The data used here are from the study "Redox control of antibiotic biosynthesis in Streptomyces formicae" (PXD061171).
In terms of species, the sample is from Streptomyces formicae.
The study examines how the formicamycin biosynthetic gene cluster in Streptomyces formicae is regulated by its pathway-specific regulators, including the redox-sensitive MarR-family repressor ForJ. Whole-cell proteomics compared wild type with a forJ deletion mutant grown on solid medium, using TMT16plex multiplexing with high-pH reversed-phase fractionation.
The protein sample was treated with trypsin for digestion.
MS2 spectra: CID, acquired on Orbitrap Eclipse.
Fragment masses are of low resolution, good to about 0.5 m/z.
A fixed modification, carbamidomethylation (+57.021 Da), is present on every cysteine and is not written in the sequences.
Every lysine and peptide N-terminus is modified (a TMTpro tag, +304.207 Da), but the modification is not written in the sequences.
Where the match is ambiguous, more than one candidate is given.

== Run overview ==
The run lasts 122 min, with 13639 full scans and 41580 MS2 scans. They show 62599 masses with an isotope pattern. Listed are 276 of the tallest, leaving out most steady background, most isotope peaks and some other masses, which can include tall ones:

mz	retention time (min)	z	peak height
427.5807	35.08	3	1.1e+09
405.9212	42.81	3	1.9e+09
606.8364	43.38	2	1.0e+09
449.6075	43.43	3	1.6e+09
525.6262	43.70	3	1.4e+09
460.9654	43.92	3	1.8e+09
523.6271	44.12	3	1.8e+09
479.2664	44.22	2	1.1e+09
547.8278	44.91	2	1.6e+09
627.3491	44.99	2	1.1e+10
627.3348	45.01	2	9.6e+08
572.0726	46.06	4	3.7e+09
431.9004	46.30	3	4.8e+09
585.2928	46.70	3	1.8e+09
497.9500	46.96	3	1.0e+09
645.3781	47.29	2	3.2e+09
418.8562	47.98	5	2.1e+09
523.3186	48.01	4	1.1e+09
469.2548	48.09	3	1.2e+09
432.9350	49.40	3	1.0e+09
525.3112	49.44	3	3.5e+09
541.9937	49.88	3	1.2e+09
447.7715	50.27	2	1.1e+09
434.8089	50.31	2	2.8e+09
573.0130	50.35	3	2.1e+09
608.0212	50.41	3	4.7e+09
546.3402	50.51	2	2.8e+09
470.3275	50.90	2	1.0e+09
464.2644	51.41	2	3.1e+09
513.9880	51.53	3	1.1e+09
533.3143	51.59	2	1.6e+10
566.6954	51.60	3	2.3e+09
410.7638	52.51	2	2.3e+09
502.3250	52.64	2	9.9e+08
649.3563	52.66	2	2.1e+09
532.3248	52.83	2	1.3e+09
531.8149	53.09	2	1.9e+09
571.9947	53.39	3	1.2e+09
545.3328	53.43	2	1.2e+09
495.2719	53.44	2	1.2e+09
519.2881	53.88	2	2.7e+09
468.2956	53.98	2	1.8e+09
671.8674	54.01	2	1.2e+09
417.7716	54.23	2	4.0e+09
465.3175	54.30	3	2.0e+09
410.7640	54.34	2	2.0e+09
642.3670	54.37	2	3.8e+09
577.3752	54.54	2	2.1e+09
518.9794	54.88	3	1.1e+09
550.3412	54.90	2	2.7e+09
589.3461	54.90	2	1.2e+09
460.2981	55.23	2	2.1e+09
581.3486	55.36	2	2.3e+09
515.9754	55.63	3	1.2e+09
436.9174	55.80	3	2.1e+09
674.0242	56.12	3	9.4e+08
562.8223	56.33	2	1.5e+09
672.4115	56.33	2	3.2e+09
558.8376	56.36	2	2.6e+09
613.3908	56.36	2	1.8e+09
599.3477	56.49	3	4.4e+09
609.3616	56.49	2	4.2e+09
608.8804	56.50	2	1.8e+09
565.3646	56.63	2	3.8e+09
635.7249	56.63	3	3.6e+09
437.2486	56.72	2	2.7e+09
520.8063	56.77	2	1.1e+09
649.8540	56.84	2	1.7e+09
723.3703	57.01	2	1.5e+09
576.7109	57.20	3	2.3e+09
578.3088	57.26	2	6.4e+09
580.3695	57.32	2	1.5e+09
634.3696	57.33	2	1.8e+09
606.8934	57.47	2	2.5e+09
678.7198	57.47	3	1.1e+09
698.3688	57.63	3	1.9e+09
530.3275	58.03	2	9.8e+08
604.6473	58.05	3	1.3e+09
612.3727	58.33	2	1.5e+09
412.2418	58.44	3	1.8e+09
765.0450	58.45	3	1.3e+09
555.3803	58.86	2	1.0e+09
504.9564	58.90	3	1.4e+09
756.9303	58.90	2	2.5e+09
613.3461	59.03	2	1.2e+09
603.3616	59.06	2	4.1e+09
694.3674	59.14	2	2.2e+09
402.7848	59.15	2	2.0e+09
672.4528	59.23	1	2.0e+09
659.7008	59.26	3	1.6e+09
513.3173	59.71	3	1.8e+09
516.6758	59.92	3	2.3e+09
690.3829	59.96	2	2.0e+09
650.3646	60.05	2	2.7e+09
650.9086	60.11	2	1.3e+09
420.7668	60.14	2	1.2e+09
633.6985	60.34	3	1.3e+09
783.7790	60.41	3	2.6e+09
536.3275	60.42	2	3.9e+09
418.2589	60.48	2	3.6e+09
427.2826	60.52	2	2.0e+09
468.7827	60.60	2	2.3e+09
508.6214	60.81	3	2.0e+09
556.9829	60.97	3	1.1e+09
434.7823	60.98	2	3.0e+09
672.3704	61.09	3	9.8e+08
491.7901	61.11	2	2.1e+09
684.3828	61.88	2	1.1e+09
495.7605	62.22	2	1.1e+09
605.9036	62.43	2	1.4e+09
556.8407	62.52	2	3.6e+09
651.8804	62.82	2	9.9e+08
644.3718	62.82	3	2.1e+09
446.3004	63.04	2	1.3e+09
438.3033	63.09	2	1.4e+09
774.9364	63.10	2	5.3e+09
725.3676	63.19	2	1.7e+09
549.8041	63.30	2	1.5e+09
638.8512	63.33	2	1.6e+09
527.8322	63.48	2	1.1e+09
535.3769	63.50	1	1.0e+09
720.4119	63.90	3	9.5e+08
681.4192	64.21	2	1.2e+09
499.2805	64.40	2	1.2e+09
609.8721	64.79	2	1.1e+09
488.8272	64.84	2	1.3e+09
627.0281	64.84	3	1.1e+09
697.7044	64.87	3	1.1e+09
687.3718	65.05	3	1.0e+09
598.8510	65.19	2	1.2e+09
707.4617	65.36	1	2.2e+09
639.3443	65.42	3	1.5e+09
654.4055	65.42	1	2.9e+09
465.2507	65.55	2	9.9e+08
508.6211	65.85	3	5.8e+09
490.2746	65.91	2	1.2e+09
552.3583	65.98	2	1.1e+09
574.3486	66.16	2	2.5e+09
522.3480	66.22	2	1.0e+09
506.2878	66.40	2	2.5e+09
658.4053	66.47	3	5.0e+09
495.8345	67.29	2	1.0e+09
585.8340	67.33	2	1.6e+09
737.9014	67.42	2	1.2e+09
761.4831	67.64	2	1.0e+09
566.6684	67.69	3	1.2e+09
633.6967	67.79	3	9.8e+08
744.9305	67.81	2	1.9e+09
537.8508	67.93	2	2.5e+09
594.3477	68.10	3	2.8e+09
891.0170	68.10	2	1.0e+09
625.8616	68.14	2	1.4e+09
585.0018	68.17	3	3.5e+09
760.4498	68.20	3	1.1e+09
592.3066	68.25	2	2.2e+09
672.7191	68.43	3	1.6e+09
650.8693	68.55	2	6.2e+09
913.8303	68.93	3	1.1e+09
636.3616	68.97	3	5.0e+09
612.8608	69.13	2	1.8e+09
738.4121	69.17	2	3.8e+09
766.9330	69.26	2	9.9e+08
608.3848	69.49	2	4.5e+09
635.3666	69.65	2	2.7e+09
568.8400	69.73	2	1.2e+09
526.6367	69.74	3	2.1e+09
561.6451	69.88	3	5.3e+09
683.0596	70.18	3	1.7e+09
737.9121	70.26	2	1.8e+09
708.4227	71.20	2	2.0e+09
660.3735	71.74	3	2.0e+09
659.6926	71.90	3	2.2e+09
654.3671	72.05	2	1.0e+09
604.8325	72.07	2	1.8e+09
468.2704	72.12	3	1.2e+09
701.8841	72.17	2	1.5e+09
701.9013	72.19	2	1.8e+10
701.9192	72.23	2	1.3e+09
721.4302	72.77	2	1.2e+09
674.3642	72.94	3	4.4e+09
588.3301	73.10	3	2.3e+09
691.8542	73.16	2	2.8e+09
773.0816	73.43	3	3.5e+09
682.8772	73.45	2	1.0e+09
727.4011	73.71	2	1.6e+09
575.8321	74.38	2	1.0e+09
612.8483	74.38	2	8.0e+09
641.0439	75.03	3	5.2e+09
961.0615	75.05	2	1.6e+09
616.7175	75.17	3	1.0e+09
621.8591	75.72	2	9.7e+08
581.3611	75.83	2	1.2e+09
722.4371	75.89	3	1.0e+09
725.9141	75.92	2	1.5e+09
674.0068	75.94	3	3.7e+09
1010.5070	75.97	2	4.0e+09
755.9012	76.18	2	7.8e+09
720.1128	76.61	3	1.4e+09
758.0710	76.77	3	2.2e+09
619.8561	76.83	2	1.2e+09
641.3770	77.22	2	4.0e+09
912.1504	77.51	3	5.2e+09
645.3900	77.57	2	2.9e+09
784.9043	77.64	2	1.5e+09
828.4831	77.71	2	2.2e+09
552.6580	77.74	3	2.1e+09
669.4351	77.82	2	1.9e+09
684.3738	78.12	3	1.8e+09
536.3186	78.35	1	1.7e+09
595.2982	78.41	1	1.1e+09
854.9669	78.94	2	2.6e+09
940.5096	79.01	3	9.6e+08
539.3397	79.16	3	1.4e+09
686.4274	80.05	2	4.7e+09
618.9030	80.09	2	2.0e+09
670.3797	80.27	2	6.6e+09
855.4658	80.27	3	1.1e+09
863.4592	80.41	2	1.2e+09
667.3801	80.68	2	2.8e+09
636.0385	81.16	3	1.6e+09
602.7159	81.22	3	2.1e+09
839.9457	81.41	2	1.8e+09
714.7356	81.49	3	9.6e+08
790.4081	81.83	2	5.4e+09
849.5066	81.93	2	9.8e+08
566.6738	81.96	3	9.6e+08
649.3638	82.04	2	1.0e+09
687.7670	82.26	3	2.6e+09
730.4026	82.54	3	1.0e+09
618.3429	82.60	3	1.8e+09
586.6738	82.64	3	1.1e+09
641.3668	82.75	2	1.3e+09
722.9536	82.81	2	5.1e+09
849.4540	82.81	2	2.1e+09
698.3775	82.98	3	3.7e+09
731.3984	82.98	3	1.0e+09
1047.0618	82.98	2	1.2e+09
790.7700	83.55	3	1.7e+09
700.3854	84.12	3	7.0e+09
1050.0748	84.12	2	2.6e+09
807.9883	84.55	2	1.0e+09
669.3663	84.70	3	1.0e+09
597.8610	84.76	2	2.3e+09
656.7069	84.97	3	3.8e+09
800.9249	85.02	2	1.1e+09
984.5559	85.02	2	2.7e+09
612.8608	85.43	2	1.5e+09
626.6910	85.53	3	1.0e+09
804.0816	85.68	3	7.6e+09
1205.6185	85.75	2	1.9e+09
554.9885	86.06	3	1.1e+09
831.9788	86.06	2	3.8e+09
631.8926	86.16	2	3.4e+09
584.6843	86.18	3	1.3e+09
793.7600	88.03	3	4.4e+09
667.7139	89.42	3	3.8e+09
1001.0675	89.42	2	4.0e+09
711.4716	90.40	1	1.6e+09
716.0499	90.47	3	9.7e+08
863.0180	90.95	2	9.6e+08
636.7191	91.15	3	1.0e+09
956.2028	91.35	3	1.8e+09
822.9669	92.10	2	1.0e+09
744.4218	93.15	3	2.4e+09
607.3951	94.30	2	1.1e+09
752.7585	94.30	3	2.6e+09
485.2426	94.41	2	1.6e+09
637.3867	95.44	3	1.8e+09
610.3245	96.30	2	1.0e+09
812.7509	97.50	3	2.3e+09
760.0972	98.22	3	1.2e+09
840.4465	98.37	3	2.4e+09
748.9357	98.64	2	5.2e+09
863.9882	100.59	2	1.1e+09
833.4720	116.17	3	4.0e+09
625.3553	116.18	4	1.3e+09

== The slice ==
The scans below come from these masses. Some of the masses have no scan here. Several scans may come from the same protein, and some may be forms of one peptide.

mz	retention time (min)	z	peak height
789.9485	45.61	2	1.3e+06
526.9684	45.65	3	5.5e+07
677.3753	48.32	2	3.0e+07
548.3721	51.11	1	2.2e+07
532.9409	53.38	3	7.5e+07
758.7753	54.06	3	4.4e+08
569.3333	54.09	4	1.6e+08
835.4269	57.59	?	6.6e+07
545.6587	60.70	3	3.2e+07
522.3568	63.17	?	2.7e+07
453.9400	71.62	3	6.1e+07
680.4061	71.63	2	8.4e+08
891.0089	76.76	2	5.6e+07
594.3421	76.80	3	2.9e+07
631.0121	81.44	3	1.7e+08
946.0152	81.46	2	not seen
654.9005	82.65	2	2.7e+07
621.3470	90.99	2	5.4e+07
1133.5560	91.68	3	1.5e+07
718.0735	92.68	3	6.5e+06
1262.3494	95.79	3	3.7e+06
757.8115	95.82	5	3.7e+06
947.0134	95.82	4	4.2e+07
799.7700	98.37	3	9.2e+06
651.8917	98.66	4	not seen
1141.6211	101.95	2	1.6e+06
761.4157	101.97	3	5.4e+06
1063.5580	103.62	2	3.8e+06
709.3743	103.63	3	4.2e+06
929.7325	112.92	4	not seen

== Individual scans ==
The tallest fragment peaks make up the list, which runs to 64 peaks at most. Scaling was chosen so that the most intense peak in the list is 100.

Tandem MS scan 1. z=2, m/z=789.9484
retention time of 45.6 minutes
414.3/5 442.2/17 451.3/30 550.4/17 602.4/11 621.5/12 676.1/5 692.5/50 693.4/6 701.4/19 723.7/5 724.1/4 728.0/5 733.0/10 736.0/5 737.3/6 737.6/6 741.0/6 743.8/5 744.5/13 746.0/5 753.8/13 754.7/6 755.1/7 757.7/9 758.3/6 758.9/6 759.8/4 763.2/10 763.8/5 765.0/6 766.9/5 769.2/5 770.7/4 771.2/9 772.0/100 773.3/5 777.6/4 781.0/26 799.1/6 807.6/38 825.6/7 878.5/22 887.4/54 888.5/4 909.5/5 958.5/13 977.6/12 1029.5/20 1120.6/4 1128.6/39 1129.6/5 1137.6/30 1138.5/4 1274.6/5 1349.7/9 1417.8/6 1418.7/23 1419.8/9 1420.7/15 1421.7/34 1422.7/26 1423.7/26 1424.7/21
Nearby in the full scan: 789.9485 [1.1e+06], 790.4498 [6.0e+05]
Ion assignments: a1 = 414.3, b1 = 442.2, y1 = 451.3, y2 = 550.4, b2 = 602.4, y3 = 621.5, y4 = 692.5, y4 13C = 693.4, b3 = 701.4, prec-H2O^2 = 781.0, y5 = 807.6, y6 = 878.5, b5 = 887.4, b5 13C = 888.5, b6 = 958.5, y7 = 977.6, b7 = 1029.5, y8-NH3 = 1120.6, b8 = 1128.6, b8 13C = 1129.6, y8 = 1137.6, y8 13C = 1138.5
Interpretation: HCVADAAVK
ID confidence: near certain, 99%

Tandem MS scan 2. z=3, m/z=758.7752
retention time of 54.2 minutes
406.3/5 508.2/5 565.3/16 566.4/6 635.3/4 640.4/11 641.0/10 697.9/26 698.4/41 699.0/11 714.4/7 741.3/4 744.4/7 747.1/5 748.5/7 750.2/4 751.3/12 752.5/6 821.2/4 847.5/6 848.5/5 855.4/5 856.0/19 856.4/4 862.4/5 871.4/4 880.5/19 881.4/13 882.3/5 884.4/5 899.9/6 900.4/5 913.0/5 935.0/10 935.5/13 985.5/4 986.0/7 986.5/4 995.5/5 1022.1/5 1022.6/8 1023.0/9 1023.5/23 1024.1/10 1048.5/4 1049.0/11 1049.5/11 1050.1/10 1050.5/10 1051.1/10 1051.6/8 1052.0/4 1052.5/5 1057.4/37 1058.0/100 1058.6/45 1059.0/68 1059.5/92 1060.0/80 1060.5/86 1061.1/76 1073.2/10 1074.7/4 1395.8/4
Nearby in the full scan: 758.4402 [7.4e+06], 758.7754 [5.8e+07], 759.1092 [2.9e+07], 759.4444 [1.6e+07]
Ion assignments: b1 = 406.3, y2 = 508.2, y3 = 565.3, y3 13C = 566.4, b4 = 635.3, b7^2 = 640.4, b8^2 = 698.4, y8^2 = 714.4, b5 = 748.5, y5 = 751.3, y5 13C = 752.5, b6 = 847.5, b11^2 = 856.0, y6 = 880.5, y6 13C = 881.4, y13^2 = 935.5, y7 = 995.5
Interpretation: TAGTIVKDEGEGGK
ID confidence: very likely, 90%

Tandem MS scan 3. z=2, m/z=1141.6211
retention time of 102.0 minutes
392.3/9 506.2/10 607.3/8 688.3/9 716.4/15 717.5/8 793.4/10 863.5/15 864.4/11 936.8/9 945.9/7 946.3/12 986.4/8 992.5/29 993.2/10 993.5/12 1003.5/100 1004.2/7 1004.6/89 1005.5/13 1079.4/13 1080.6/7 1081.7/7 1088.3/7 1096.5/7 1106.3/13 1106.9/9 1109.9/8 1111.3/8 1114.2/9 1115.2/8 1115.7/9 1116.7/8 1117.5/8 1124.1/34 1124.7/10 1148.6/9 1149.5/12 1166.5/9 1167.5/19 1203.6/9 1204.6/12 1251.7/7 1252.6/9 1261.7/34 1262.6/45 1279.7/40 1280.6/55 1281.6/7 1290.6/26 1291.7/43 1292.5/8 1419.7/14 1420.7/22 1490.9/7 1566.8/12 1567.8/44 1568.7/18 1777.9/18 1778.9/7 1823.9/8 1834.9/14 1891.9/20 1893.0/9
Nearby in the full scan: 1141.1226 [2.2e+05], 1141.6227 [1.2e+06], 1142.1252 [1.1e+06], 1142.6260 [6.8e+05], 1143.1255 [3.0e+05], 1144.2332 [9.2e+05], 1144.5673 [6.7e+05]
Ion assignments: b1 = 392.3, b3 = 506.2, y5 = 607.3, y6-H2O or a5 = 688.3, b5 = 716.4, b5 13C = 717.5, y7 = 793.4, b6 = 863.5, y18^2 = 945.9, y9-NH3 = 986.4, b7 = 992.5, y9 = 1003.5, b8 = 1079.4, b9-H2O = 1148.6, b9 = 1166.5, y11 = 1203.6, a10 = 1251.7, b10-H2O = 1261.7, b10 = 1279.7, y12 = 1290.6, y13 = 1419.7, y14 = 1566.8
Interpretation: SGGPIFESSIPLSVFGIDR
ID confidence: near certain, 99%

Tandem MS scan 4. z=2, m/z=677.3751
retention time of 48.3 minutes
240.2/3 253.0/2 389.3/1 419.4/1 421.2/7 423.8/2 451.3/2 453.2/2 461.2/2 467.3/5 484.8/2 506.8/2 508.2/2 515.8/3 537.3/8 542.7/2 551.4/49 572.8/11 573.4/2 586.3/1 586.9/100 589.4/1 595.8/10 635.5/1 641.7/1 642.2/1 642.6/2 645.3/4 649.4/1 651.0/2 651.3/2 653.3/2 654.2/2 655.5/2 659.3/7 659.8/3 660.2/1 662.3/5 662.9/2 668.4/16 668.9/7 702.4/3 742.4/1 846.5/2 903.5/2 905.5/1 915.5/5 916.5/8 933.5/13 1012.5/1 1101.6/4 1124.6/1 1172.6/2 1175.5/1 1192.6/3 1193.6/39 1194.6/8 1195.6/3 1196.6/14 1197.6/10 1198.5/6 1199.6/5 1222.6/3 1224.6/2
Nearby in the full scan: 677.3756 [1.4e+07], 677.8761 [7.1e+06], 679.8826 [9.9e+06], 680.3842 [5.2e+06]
Ion assignments: y4 = 421.2, y5 = 508.2, b8^2 = 551.4, b9^2 = 586.9, prec-H2O^2 = 668.4, b3 = 702.4, b5 = 846.5, b6-H2O = 915.5, b6-NH3 = 916.5, b6 = 933.5, b8 = 1101.6, b9 = 1172.6
Interpretation: RQLGSSPAAY
ID confidence: near certain, 99%

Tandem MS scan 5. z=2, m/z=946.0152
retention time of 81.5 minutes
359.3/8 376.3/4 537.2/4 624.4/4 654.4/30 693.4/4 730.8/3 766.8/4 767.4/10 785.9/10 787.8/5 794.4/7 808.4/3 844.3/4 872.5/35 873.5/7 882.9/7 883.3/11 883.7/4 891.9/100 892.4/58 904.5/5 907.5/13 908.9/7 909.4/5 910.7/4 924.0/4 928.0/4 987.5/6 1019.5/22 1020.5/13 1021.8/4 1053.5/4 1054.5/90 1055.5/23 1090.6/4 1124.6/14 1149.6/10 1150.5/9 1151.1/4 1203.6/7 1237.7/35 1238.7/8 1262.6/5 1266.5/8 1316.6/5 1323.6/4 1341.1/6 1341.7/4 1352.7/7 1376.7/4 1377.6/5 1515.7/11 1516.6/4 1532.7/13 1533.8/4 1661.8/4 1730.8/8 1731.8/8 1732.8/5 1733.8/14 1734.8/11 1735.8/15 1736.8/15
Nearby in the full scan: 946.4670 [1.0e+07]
Ion assignments: y3 = 359.3, b1 = 376.3, b3 = 654.4, b11^2 = 766.8, b4 = 767.4, y8 = 872.5, y8 13C = 873.5, b5 = 904.5, y9 = 987.5, b6 = 1019.5, b6 13C = 1020.5, b7 = 1090.6, y10 = 1124.6, b8 = 1203.6, y11 = 1237.7, y11 13C = 1238.7, b9 = 1316.6, y12 = 1352.7, y13 = 1515.7, y13 13C = 1516.6, b11 = 1532.7, b11 13C = 1533.8
Interpretation: AYDIHDALLTDLAR
ID confidence: near certain, 99%

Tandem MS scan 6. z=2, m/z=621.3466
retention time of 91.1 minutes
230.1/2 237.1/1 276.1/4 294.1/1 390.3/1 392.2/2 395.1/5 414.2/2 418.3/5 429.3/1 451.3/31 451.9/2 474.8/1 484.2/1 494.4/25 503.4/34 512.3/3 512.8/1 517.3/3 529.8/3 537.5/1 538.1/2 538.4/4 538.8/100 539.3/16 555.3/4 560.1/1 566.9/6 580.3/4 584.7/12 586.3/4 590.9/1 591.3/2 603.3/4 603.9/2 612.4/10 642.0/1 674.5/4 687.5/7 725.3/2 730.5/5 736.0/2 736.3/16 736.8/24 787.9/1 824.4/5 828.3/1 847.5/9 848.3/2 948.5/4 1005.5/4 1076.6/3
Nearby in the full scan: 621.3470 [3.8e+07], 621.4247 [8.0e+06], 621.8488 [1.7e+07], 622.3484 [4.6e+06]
Ion assignments: y2 = 237.1, y3-H2O = 276.1, y3 = 294.1, y4 = 395.1, b1 = 418.3, b2 = 517.3, y5 = 555.3, prec-H2O^2 = 612.4, b4 = 687.5, y8 = 824.4, b5 = 847.5, b5 13C = 848.3, b6 = 948.5, b7 = 1005.5, b8 = 1076.6
Interpretation: IVGLCTGAF
ID confidence: very likely, 90%

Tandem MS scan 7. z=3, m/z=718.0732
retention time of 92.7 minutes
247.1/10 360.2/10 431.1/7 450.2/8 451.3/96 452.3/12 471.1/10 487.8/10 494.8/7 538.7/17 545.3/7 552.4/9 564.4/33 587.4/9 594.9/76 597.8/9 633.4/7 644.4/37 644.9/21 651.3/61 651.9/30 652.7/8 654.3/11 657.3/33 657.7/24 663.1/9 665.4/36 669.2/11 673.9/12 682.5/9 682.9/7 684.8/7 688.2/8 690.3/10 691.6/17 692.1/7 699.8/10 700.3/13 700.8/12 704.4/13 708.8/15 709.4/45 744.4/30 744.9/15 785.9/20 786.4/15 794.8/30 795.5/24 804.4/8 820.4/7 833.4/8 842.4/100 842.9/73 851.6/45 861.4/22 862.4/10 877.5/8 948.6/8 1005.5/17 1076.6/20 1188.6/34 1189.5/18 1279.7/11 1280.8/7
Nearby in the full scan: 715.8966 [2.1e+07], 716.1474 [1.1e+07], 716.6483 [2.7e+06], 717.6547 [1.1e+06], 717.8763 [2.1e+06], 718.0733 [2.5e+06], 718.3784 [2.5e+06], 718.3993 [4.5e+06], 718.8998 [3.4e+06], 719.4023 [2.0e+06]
Ion assignments: b7-H2O^2 = 450.2, y1 = 451.3, y1 13C = 452.3, b8^2 = 494.8, y2 = 564.4, b10^2 = 594.9, b11^2 = 651.3, y3 = 665.4, b12^2 = 744.4, b13-H2O^2 or y12-H2O^2 = 785.9, y12^2 or b13^2 = 794.8, b6 = 820.4, y4-H2O = 833.4, b14-H2O^2 = 842.4, y4 or b14^2 = 851.6, y6-NH3 = 1076.6, b10 = 1188.6, b10 13C = 1189.5
Interpretation: AGMAANPAAEIWTLK
ID confidence: very likely, 90%

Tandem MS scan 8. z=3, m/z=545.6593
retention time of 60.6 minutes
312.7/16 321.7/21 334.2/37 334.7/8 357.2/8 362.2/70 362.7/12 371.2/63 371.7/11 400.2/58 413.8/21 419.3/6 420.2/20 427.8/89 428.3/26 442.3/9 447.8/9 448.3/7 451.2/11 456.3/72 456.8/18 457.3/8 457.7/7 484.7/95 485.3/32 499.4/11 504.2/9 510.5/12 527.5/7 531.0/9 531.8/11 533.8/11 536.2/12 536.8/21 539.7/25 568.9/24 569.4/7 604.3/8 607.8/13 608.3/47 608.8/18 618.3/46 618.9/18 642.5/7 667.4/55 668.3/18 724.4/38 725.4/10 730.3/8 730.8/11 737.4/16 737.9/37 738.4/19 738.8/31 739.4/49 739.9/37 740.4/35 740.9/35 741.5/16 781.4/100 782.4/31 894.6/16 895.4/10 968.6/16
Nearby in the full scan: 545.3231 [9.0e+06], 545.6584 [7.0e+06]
Ion assignments: b3^2 = 321.7, y6^2 = 334.2, y7^2 = 362.7, b4^2 = 371.2, y3 = 400.2, b5^2 = 427.8, b1 = 442.3, b6^2 = 456.3, b7^2 = 484.7, y4 = 499.4, a2 = 527.5, b8^2 = 533.8, prec-H2O^3 = 539.7, b9^2 = 568.9, b10^2 = 618.3, b3 = 642.5, y6 = 667.4, y6 13C = 668.3, y7 = 724.4, y7 13C = 725.4, b12^2 = 730.8, y8 = 781.4, y8 13C = 782.4, y9 = 894.6, y9 13C = 895.4, b7 = 968.6
Interpretation: HLSVLGGPAVPQR
ID confidence: near certain, 99%

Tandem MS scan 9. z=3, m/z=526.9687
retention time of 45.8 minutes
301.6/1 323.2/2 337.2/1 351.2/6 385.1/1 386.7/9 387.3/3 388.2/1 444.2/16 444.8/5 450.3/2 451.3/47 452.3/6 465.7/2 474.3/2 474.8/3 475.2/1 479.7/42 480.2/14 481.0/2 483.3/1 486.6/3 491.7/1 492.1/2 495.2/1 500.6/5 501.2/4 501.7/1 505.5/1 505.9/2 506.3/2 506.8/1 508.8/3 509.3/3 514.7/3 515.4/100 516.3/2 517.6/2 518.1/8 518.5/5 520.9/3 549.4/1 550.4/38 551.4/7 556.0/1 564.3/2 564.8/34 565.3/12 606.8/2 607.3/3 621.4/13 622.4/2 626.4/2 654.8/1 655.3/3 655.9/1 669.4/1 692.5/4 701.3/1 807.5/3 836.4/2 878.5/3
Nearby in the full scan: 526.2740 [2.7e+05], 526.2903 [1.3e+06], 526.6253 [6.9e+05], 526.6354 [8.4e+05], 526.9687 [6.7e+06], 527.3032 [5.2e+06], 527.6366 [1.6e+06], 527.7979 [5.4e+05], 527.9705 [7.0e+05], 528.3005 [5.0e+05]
Same neutral mass as scan 1, in a different charge state and at about the same time. Recurring here: that scan's y1, y2, y3, y4, y5 and y6.
Ion assignments: b3^2 = 351.2, b4^2 = 386.7, b5^2 = 444.2, y1 = 451.3, y1 13C = 452.3, b6^2 = 479.7, b7^2 = 515.4, y2 = 550.4, y2 13C = 551.4, b8^2 = 564.8, y3 = 621.4, y3 13C = 622.4, y4 = 692.5, y5 = 807.5, y6 = 878.5
Interpretation: HCVADAAVK
ID confidence: near certain, 99%

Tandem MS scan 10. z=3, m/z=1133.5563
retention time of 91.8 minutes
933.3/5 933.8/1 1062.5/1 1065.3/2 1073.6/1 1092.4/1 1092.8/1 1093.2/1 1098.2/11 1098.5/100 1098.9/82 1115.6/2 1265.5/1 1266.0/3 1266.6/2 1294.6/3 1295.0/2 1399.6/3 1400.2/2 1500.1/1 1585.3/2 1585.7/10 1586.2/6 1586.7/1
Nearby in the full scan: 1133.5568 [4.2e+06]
Ion assignments: none made
Interpretation: none found

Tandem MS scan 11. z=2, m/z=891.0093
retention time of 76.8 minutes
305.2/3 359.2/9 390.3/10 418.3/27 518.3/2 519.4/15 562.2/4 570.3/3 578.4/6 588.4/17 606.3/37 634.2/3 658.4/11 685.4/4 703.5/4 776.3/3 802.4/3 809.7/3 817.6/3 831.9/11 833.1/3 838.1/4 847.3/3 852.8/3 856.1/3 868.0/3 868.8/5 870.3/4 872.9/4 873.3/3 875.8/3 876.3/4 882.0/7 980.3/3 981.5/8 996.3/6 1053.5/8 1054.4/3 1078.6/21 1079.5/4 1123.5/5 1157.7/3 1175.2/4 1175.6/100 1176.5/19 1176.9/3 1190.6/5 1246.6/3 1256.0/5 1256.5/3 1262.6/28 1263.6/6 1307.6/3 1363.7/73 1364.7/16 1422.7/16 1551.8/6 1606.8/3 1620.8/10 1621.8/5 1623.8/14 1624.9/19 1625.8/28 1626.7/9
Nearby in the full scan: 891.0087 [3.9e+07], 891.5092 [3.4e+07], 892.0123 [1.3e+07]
Ion assignments: y3 = 359.2, a1 = 390.3, b1 = 418.3, b2 = 519.4, y5-NH3 = 570.3, a3 = 578.4, y11^2 or b3-H2O = 588.4, b3 = 606.3, y6 = 658.4, b4-H2O = 685.4, b4 = 703.5, prec-H2O^2 = 882.0, y9 = 981.5, y10 = 1078.6, y10 13C = 1079.5, b8 = 1123.5, y11-H2O = 1157.7, y11 = 1175.6, y11 13C = 1176.5, y12 = 1262.6, y12 13C = 1263.6, b10 = 1307.6, y13 = 1363.7, y13 13C = 1364.7, b11 = 1422.7, b13 = 1606.8
Interpretation: ITSPPPPEALDALR
ID confidence: near certain, 99%

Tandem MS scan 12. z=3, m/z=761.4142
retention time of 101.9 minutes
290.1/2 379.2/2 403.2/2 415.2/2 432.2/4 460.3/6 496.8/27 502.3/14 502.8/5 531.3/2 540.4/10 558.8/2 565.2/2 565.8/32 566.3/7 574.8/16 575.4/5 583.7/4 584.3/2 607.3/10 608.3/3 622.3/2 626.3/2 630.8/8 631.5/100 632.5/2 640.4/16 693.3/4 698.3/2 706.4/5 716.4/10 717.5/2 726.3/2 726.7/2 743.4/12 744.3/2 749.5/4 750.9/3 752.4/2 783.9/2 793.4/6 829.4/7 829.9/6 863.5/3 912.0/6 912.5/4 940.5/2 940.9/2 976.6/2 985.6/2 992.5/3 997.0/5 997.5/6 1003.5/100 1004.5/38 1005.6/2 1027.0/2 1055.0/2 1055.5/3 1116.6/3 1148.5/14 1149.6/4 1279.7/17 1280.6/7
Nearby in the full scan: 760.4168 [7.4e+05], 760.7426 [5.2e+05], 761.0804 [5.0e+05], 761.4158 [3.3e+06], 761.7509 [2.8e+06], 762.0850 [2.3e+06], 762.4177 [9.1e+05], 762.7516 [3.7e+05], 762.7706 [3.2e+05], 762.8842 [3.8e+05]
Same neutral mass as scan 3, at another charge and at about the same time. Recurring here: scan 3's b5, b6, b7, b10, y5, y7 and y9.
Ion assignments: y2 = 290.1, y4 = 460.3, b7^2 = 496.8, y9^2 = 502.3, b8^2 = 540.4, b9-H2O^2 = 574.8, y5 = 607.3, y5 13C = 608.3, b10-H2O^2 = 631.5, b10^2 = 640.4, y6 = 706.4, b5 = 716.4, b5 13C = 717.5, y7 = 793.4, b14-H2O^2 = 829.4, b6 = 863.5, b15^2 = 912.0, b16^2 = 940.5, b7 = 992.5, b17^2 = 997.0, y9 = 1003.5, y9 13C = 1004.5, y10 = 1116.6, b9-H2O = 1148.5, b9-H2O 13C = 1149.6, b10 = 1279.7, b10 13C = 1280.6
Interpretation: SGGPIFESSIPLSVFGIDR
ID confidence: near certain, 99%

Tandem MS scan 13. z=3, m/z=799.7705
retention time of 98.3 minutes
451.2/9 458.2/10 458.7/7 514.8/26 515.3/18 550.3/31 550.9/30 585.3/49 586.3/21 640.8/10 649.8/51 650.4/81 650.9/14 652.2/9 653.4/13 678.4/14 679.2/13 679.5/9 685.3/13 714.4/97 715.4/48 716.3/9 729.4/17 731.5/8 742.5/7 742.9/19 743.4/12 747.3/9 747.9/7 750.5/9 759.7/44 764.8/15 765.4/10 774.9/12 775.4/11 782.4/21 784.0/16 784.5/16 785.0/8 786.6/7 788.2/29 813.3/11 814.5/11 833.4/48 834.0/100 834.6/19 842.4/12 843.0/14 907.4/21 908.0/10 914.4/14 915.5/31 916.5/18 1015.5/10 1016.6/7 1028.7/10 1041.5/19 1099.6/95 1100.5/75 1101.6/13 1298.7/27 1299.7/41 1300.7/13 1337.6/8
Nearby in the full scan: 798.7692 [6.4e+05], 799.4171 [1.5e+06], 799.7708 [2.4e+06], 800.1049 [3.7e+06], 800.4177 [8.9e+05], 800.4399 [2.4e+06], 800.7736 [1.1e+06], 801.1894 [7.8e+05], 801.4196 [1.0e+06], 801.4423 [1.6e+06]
Ion assignments: b6^2 = 458.7, b2-H2O = 515.3, b8^2 = 550.3, y5 = 585.3, y5 13C = 586.3, y11^2 = 649.8, y12^2 = 685.3, y6 = 714.4, y6 13C = 715.4, b4 = 729.4, b12-H2O^2 = 784.0, b5 = 786.6, y7 = 813.3, b13-H2O^2 = 833.4, b13^2 = 842.4, y8 = 914.4, b6 = 915.5, b6 13C = 916.5, y9 = 1015.5, y9 13C = 1016.6, b7 = 1028.7, b8 = 1099.6, b8 13C = 1100.5, y11 = 1298.7
Interpretation: IDPVGELAPWTTVEPAELR
ID confidence: near certain, 99%

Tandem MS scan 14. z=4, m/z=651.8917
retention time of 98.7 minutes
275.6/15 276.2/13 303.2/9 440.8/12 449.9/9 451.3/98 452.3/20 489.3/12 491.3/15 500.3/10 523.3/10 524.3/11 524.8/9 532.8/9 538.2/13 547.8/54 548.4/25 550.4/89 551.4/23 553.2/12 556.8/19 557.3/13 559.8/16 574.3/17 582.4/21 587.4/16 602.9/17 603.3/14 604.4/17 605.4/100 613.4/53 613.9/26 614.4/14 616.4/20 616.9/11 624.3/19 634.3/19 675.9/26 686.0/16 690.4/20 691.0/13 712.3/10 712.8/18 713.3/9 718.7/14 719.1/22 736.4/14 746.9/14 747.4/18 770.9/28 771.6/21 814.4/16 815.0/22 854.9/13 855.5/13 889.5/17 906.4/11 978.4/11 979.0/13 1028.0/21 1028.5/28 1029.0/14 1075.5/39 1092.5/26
Ion assignments: y1 = 451.3, y1 13C = 452.3, y2 = 550.4, y2 13C = 551.4, b3 = 574.3, b9^2 = 613.4, y11^2 = 690.4, y12^2 = 746.9, b12^2 = 770.9, b13^2 = 814.4, b18^2 = 1028.0
Interpretation: LGVPQVTLLSEVSVDGGVVK
ID confidence: very likely, 90%

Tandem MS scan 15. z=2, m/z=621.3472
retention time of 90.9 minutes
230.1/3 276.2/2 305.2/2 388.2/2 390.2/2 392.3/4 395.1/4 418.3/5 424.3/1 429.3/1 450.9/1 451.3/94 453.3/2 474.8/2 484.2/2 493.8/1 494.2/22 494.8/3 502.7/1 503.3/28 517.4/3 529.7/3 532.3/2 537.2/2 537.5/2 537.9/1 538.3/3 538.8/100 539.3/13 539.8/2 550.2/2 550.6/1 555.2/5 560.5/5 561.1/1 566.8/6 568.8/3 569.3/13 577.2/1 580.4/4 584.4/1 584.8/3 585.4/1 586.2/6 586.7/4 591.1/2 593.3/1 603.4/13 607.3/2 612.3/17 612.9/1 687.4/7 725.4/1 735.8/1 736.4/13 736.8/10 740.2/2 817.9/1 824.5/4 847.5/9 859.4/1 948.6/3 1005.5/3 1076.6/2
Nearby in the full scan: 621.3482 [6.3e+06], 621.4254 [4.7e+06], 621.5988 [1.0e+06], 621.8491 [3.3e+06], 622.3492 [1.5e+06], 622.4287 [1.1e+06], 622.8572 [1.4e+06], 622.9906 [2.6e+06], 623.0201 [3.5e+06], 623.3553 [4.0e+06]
Same precursor as scan 6 and at about the same time. Shared peaks include scan 6's b4, b5, b6, b7, b8, y4, y5 and y8.
Ion assignments: y4 = 395.1, b1 = 418.3, b2 = 517.4, y5 = 555.2, prec-H2O^2 = 612.3, b4 = 687.4, y8 = 824.5, b5 = 847.5, b6 = 948.6, b7 = 1005.5, b8 = 1076.6
Interpretation: IVGLCTGAF
ID confidence: very likely, 90%

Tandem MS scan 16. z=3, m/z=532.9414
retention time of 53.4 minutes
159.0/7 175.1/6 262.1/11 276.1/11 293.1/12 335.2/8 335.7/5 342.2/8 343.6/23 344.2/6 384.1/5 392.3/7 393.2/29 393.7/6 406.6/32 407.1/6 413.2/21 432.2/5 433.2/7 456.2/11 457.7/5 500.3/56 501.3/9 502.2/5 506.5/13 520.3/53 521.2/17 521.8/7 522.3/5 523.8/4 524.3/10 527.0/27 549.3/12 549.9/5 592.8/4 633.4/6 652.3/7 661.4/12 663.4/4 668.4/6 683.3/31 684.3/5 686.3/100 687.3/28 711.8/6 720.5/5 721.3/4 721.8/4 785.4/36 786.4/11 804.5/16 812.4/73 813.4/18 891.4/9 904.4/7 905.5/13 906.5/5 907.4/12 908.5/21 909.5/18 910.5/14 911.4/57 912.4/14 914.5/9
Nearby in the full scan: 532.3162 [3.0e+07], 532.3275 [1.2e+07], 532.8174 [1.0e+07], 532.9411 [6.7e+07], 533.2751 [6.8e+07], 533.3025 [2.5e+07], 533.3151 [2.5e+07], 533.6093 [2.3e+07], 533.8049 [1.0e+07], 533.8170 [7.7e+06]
Ion assignments: Imm-W = 159.0, y1 = 175.1, y2 = 276.1, y5^2 = 343.6, b1 = 392.3, y6^2 = 393.2, b4^2 = 406.6, y3 = 413.2, b5^2 = 456.2, y7^2 = 457.7, y4 = 500.3, y4 13C = 501.3, b2 = 520.3, b2 13C = 521.2, prec-H2O^3 = 527.0, b6^2 = 549.3, b7^2 = 592.8, b8-H2O^2 = 652.3, b8^2 = 661.4, b3 = 683.3, b3 13C = 684.3, y5 = 686.3, y5 13C = 687.3, b9^2 = 711.8, y6 = 785.4, y6 13C = 786.4, b4 = 812.4, b4 13C = 813.4, b5 = 911.4, b5 13C = 912.4, y7 = 914.5
Interpretation: SQYEVWSHTR
ID confidence: near certain, 99%

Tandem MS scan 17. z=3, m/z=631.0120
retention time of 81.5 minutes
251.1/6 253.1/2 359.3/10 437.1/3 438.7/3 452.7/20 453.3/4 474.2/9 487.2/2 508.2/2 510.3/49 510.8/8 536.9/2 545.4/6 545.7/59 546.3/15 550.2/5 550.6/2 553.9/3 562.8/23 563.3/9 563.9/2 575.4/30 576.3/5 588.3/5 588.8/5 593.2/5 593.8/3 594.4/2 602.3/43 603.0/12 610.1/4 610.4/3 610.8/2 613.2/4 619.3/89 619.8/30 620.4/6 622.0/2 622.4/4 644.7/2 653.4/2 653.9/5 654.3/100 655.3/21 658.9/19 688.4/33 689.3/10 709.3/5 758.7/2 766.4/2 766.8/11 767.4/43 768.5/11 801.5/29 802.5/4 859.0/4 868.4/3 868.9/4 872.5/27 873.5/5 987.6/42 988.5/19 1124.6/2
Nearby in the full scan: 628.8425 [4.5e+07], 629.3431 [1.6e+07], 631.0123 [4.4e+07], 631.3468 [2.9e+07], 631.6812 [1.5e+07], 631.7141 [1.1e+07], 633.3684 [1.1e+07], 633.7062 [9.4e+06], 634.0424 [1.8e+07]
Same neutral mass as scan 5, in a different charge state and at about the same time. The peaks in common include that scan's b3, b4, b11^2, y3, y8, y9 and y10.
Ion assignments: y3 = 359.3, b5^2 = 452.7, y4 = 474.2, b6^2 = 510.3, b7^2 = 545.7, y10^2 = 562.8, y5 = 575.4, y5 13C = 576.3, b8^2 = 602.3, y11^2 = 619.3, b3 = 654.3, b3 13C = 655.3, b9^2 = 658.9, y6 = 688.4, y6 13C = 689.3, b10^2 = 709.3, b11^2 = 766.8, b4 = 767.4, b4 13C = 768.5, y7 = 801.5, y7 13C = 802.5, b13^2 = 859.0, y8 = 872.5, y8 13C = 873.5, y9 = 987.6, y9 13C = 988.5, y10 = 1124.6
Interpretation: AYDIHDALLTDLAR
ID confidence: near certain, 99%

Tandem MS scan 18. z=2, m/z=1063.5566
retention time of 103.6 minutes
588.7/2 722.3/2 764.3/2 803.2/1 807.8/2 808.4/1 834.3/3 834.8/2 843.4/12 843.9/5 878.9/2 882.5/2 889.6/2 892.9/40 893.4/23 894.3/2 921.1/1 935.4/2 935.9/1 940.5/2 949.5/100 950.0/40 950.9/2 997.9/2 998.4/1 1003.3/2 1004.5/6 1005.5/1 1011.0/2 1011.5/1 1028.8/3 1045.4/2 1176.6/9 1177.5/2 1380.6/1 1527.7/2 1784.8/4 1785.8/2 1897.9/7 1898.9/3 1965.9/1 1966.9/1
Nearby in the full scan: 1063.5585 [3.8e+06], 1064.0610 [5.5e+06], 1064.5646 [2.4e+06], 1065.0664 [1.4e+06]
Ion assignments: b8^2 = 588.7, b12^2 = 807.8, b13-H2O^2 = 834.3, b13^2 = 843.4, b5 = 889.6, b14^2 = 892.9, y8 = 893.4, y8 13C = 894.3, b15^2 = 949.5, b16^2 = 997.9, b6 = 1004.5, b6 13C = 1005.5, b8 = 1176.6, b8 13C = 1177.5, b10 = 1380.6, b11 = 1527.7, b14 = 1784.8, b14 13C = 1785.8, b15 = 1897.9, b15 13C = 1898.9
Interpretation: AELRDDGDGFFSAVLPL
ID confidence: near certain, 99%

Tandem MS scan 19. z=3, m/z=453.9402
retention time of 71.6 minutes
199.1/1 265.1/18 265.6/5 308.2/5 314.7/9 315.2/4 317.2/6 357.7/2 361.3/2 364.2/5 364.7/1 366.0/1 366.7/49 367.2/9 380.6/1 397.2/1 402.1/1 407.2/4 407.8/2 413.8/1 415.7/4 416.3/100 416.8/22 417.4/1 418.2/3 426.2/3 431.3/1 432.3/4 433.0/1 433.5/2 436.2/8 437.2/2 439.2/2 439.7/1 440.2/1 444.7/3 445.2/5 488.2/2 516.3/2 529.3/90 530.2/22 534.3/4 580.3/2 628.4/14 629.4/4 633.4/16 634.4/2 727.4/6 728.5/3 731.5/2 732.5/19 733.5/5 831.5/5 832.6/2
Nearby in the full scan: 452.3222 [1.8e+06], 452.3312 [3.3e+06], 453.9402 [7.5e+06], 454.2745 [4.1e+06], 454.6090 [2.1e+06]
Ion assignments: y4^2 = 265.1, y5^2 = 314.7, y2 = 361.3, y6^2 = 364.2, b5^2 = 366.7, b6-H2O^2 = 407.2, b6^2 = 416.3, y3 = 432.3, y4 = 529.3, y4 13C = 530.2, b3 = 534.3, y5 = 628.4, y5 13C = 629.4, b4 = 633.4, b4 13C = 634.4, y6 = 727.4, y6 13C = 728.5, b5 = 732.5, b5 13C = 733.5, b6 = 831.5, b6 13C = 832.6
Interpretation: AGTVVVPAWR
ID confidence: near certain, 99%

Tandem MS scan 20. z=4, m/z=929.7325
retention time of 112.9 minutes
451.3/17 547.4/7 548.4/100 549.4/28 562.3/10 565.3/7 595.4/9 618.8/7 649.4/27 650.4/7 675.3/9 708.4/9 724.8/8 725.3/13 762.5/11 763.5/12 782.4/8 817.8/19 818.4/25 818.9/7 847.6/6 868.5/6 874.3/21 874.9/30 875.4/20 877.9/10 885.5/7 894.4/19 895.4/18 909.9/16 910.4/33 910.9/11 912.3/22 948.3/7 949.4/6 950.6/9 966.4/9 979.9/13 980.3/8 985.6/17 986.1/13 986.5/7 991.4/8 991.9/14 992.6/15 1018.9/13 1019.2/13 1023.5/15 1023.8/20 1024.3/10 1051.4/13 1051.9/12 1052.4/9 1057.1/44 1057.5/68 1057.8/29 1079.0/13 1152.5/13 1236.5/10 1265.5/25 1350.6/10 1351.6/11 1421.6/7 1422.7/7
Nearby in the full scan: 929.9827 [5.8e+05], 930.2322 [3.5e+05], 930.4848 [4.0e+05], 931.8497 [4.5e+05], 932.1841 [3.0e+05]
Ion assignments: none made
Interpretation: unknown

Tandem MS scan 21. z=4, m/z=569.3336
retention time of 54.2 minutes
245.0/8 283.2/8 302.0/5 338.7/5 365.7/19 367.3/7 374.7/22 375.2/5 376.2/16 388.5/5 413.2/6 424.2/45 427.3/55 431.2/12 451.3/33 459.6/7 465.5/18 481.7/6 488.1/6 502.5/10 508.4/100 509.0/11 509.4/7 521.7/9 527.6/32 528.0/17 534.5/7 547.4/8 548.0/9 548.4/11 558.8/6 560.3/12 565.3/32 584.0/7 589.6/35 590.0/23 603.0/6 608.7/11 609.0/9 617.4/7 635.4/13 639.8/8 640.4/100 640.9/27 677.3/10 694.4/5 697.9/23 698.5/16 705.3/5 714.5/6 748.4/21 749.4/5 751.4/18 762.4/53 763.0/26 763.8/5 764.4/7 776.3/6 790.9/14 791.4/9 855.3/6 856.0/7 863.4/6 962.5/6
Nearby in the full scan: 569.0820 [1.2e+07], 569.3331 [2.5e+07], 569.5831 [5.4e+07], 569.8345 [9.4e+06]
The same neutral mass as scan 2, in a different charge state and at about the same time. Shared peaks include that scan's b4, b5, b7^2, b8^2, y2, y3, y5 and y8^2.
Ion assignments: y3^2 = 283.2, y5^2 = 376.2, b6^2 = 424.2, y1 = 451.3, y2 = 508.4, y3-H2O or y10^3 = 547.4, y3-NH3 = 548.4, y3 = 565.3, b4-H2O = 617.4, b4 = 635.4, b7^2 = 640.4, y4-NH3 = 677.3, y4 = 694.4, b8^2 = 697.9, y8^2 = 714.5, b5 = 748.4, b5 13C = 749.4, y5 = 751.4, b9^2 = 762.4, b10^2 = 790.9, y6-NH3 = 863.4
Interpretation: TAGTIVKDEGEGGK
ID confidence: near certain, 99%

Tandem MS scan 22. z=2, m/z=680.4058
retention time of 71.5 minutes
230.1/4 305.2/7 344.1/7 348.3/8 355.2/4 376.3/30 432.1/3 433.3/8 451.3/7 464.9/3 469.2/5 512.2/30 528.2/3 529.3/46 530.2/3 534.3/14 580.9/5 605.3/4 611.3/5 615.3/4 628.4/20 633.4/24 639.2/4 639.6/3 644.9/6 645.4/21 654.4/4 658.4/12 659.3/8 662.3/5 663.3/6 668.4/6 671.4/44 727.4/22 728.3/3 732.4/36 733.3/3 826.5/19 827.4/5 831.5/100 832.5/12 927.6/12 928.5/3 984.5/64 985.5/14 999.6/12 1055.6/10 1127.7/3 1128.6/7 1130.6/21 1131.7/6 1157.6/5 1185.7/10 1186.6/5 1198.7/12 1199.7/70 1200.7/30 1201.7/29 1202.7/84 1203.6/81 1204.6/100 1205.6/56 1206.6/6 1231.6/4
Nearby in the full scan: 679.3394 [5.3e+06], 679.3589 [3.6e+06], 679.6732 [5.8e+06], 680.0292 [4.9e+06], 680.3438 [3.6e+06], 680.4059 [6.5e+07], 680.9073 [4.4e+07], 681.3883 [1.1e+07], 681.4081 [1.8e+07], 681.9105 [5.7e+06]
Same neutral mass as scan 19, at another charge and at about the same time. Recurring here: that scan's b3, b4, b5, b6, y3, y4, y5 and y6.
Ion assignments: y2-NH3 = 344.1, a1 = 348.3, b1 = 376.3, y3 = 432.1, b2 = 433.3, y4-NH3 = 512.2, y4 = 529.3, y4 13C = 530.2, b3 = 534.3, a4 = 605.3, y5-NH3 = 611.3, b4-H2O = 615.3, y5 = 628.4, b4 = 633.4, prec-H2O^2 = 671.4, y6 = 727.4, y6 13C = 728.3, b5 = 732.4, b5 13C = 733.3, y7 = 826.5, y7 13C = 827.4, b6 = 831.5, b6 13C = 832.5, y8 = 927.6, b7 = 928.5, y9 = 984.5, y9 13C = 985.5, b8 = 999.6, b9 = 1185.7, b9 13C = 1186.6
Interpretation: AGTVVVPAWR
ID confidence: near certain, 99%

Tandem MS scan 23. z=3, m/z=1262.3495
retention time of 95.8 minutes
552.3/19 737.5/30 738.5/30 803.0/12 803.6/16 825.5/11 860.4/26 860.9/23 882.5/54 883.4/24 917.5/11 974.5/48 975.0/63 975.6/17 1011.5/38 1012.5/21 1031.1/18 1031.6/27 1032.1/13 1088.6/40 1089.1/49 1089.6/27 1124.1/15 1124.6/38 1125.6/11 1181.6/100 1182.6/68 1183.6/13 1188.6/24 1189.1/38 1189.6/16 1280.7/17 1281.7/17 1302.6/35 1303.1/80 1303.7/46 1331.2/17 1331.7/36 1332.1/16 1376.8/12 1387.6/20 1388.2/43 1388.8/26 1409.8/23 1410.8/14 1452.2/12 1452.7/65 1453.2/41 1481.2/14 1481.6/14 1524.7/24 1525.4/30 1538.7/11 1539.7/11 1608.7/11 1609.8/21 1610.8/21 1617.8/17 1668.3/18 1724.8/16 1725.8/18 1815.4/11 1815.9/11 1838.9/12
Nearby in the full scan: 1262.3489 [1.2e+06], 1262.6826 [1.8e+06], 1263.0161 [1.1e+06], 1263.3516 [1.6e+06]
Ion assignments: y2 = 552.3, b1 = 737.5, y3 = 738.5, b9^2 = 803.0, y4 = 825.5, b10^2 = 860.4, y5 = 882.5, y5 13C = 883.4, b11^2 = 917.5, b12^2 = 974.5, y6 = 1011.5, y6 13C = 1012.5, b13^2 = 1031.6, b14^2 = 1089.1, b15^2 = 1124.1, y7 = 1124.6, y7 13C = 1125.6, y8 = 1181.6, y8 13C = 1182.6, b16^2 = 1189.1, y9 = 1280.7, y9 13C = 1281.7, b18^2 = 1303.1, b19^2 = 1331.7, b7 = 1376.8, b20^2 = 1388.2, y10 = 1409.8, y10 13C = 1410.8, b21^2 = 1452.7, b22^2 = 1481.2, y25^2 or b23^2 = 1524.7, y11 = 1538.7, y11 13C = 1539.7, y12 = 1609.8, y12 13C = 1610.8, b24^2 = 1617.8, b25^2 = 1668.3, y13 = 1724.8, y13 13C = 1725.8
Interpretation: KPVQSLDLDDLDIDAEEVGLEGSWTK
ID confidence: near certain, 99%

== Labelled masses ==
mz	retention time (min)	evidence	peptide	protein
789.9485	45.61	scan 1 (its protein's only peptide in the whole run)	HCVADAAVK	Repressor CsoR of the copZA operon (A0A291QBJ4) (rests on one peptide)
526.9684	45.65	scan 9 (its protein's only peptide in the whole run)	HCVADAAVK	Repressor CsoR of the copZA operon (A0A291QBJ4) (rests on one peptide)
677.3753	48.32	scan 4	RQLGSSPAAY	Transcriptional regulator, AraC family (A0A291Q826)
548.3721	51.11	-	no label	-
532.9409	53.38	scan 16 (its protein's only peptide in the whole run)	SQYEVWSHTR	UDP-glucose 4-epimerase (A0A291Q2S5) (rests on one peptide)
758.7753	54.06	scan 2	TAGTIVKDEGEGGK	Electron transfer flavoprotein subunit beta (A0A291Q352)
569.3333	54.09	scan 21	TAGTIVKDEGEGGK	Electron transfer flavoprotein subunit beta (A0A291Q352)
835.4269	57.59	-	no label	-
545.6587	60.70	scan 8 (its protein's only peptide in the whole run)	HLSVLGGPAVPQR	Uncharacterized protein (A0ABY3WNJ8) (rests on one peptide)
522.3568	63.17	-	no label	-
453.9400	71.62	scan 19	AGTVVVPAWR	Transcriptional regulator, AraC family (A0A291Q826)
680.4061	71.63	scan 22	AGTVVVPAWR	Transcriptional regulator, AraC family (A0A291Q826)
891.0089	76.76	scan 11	ITSPPPPEALDALR	Transcriptional regulator, AraC family (A0A291Q826)
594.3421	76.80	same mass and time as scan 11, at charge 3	ITSPPPPEALDALR	Transcriptional regulator, AraC family (A0A291Q826)
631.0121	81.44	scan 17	AYDIHDALLTDLAR	B-Lactamase (Metallohydrolase) (A0A291QJC4)
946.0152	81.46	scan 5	AYDIHDALLTDLAR	B-Lactamase (Metallohydrolase) (A0A291QJC4)
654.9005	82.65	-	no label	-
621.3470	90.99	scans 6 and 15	IVGLCTGAF	Transcriptional regulator, AraC family (A0A291Q826)
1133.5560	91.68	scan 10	no label	-
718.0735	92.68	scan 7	AGMAANPAAEIWTLK	B-Lactamase (Metallohydrolase) (A0A291QJC4)
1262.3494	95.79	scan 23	KPVQSLDLDDLDIDAEEVGLEGSWTK	Electron transfer flavoprotein subunit beta (A0A291Q352)
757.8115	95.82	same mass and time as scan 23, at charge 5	KPVQSLDLDDLDIDAEEVGLEGSWTK	Electron transfer flavoprotein subunit beta (A0A291Q352)
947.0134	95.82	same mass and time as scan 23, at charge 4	KPVQSLDLDDLDIDAEEVGLEGSWTK	Electron transfer flavoprotein subunit beta (A0A291Q352)
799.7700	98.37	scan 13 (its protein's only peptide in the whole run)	IDPVGELAPWTTVEPAELR	Hydrolase (A0A291QN98) (rests on one peptide)
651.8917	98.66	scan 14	LGVPQVTLLSEVSVDGGVVK	Electron transfer flavoprotein subunit beta (A0A291Q352)
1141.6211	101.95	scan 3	SGGPIFESSIPLSVFGIDR	Transcriptional regulator, AraC family (A0A291Q826)
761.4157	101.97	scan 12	SGGPIFESSIPLSVFGIDR	Transcriptional regulator, AraC family (A0A291Q826)
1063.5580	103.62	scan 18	AELRDDGDGFFSAVLPL	glgB
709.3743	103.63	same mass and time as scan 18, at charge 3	AELRDDGDGFFSAVLPL	glgB
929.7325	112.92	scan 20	no label	-

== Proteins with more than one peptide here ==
- Scans 2, 14, 21 and 23: 3 peptides of Electron transfer flavoprotein subunit beta (KY5_0897c, A0A291Q352). These scans cover residues 138-157, 200-225 and 236-249 of its 261 residues.
- Scans 3, 4, 6, 11, 12, 15, 19 and 22: 5 peptides of Transcriptional regulator, AraC family (KY5_2932, A0A291Q826). These scans cover residues 31-49, 89-98, 100-113, 122-130 and 321-330 of its 410 residues.
- Scans 5, 7 and 17: 2 peptides of B-Lactamase (Metallohydrolase) (KY5_6654, A0A291QJC4). These scans cover residues 63-77 and 178-191 of its 217 residues.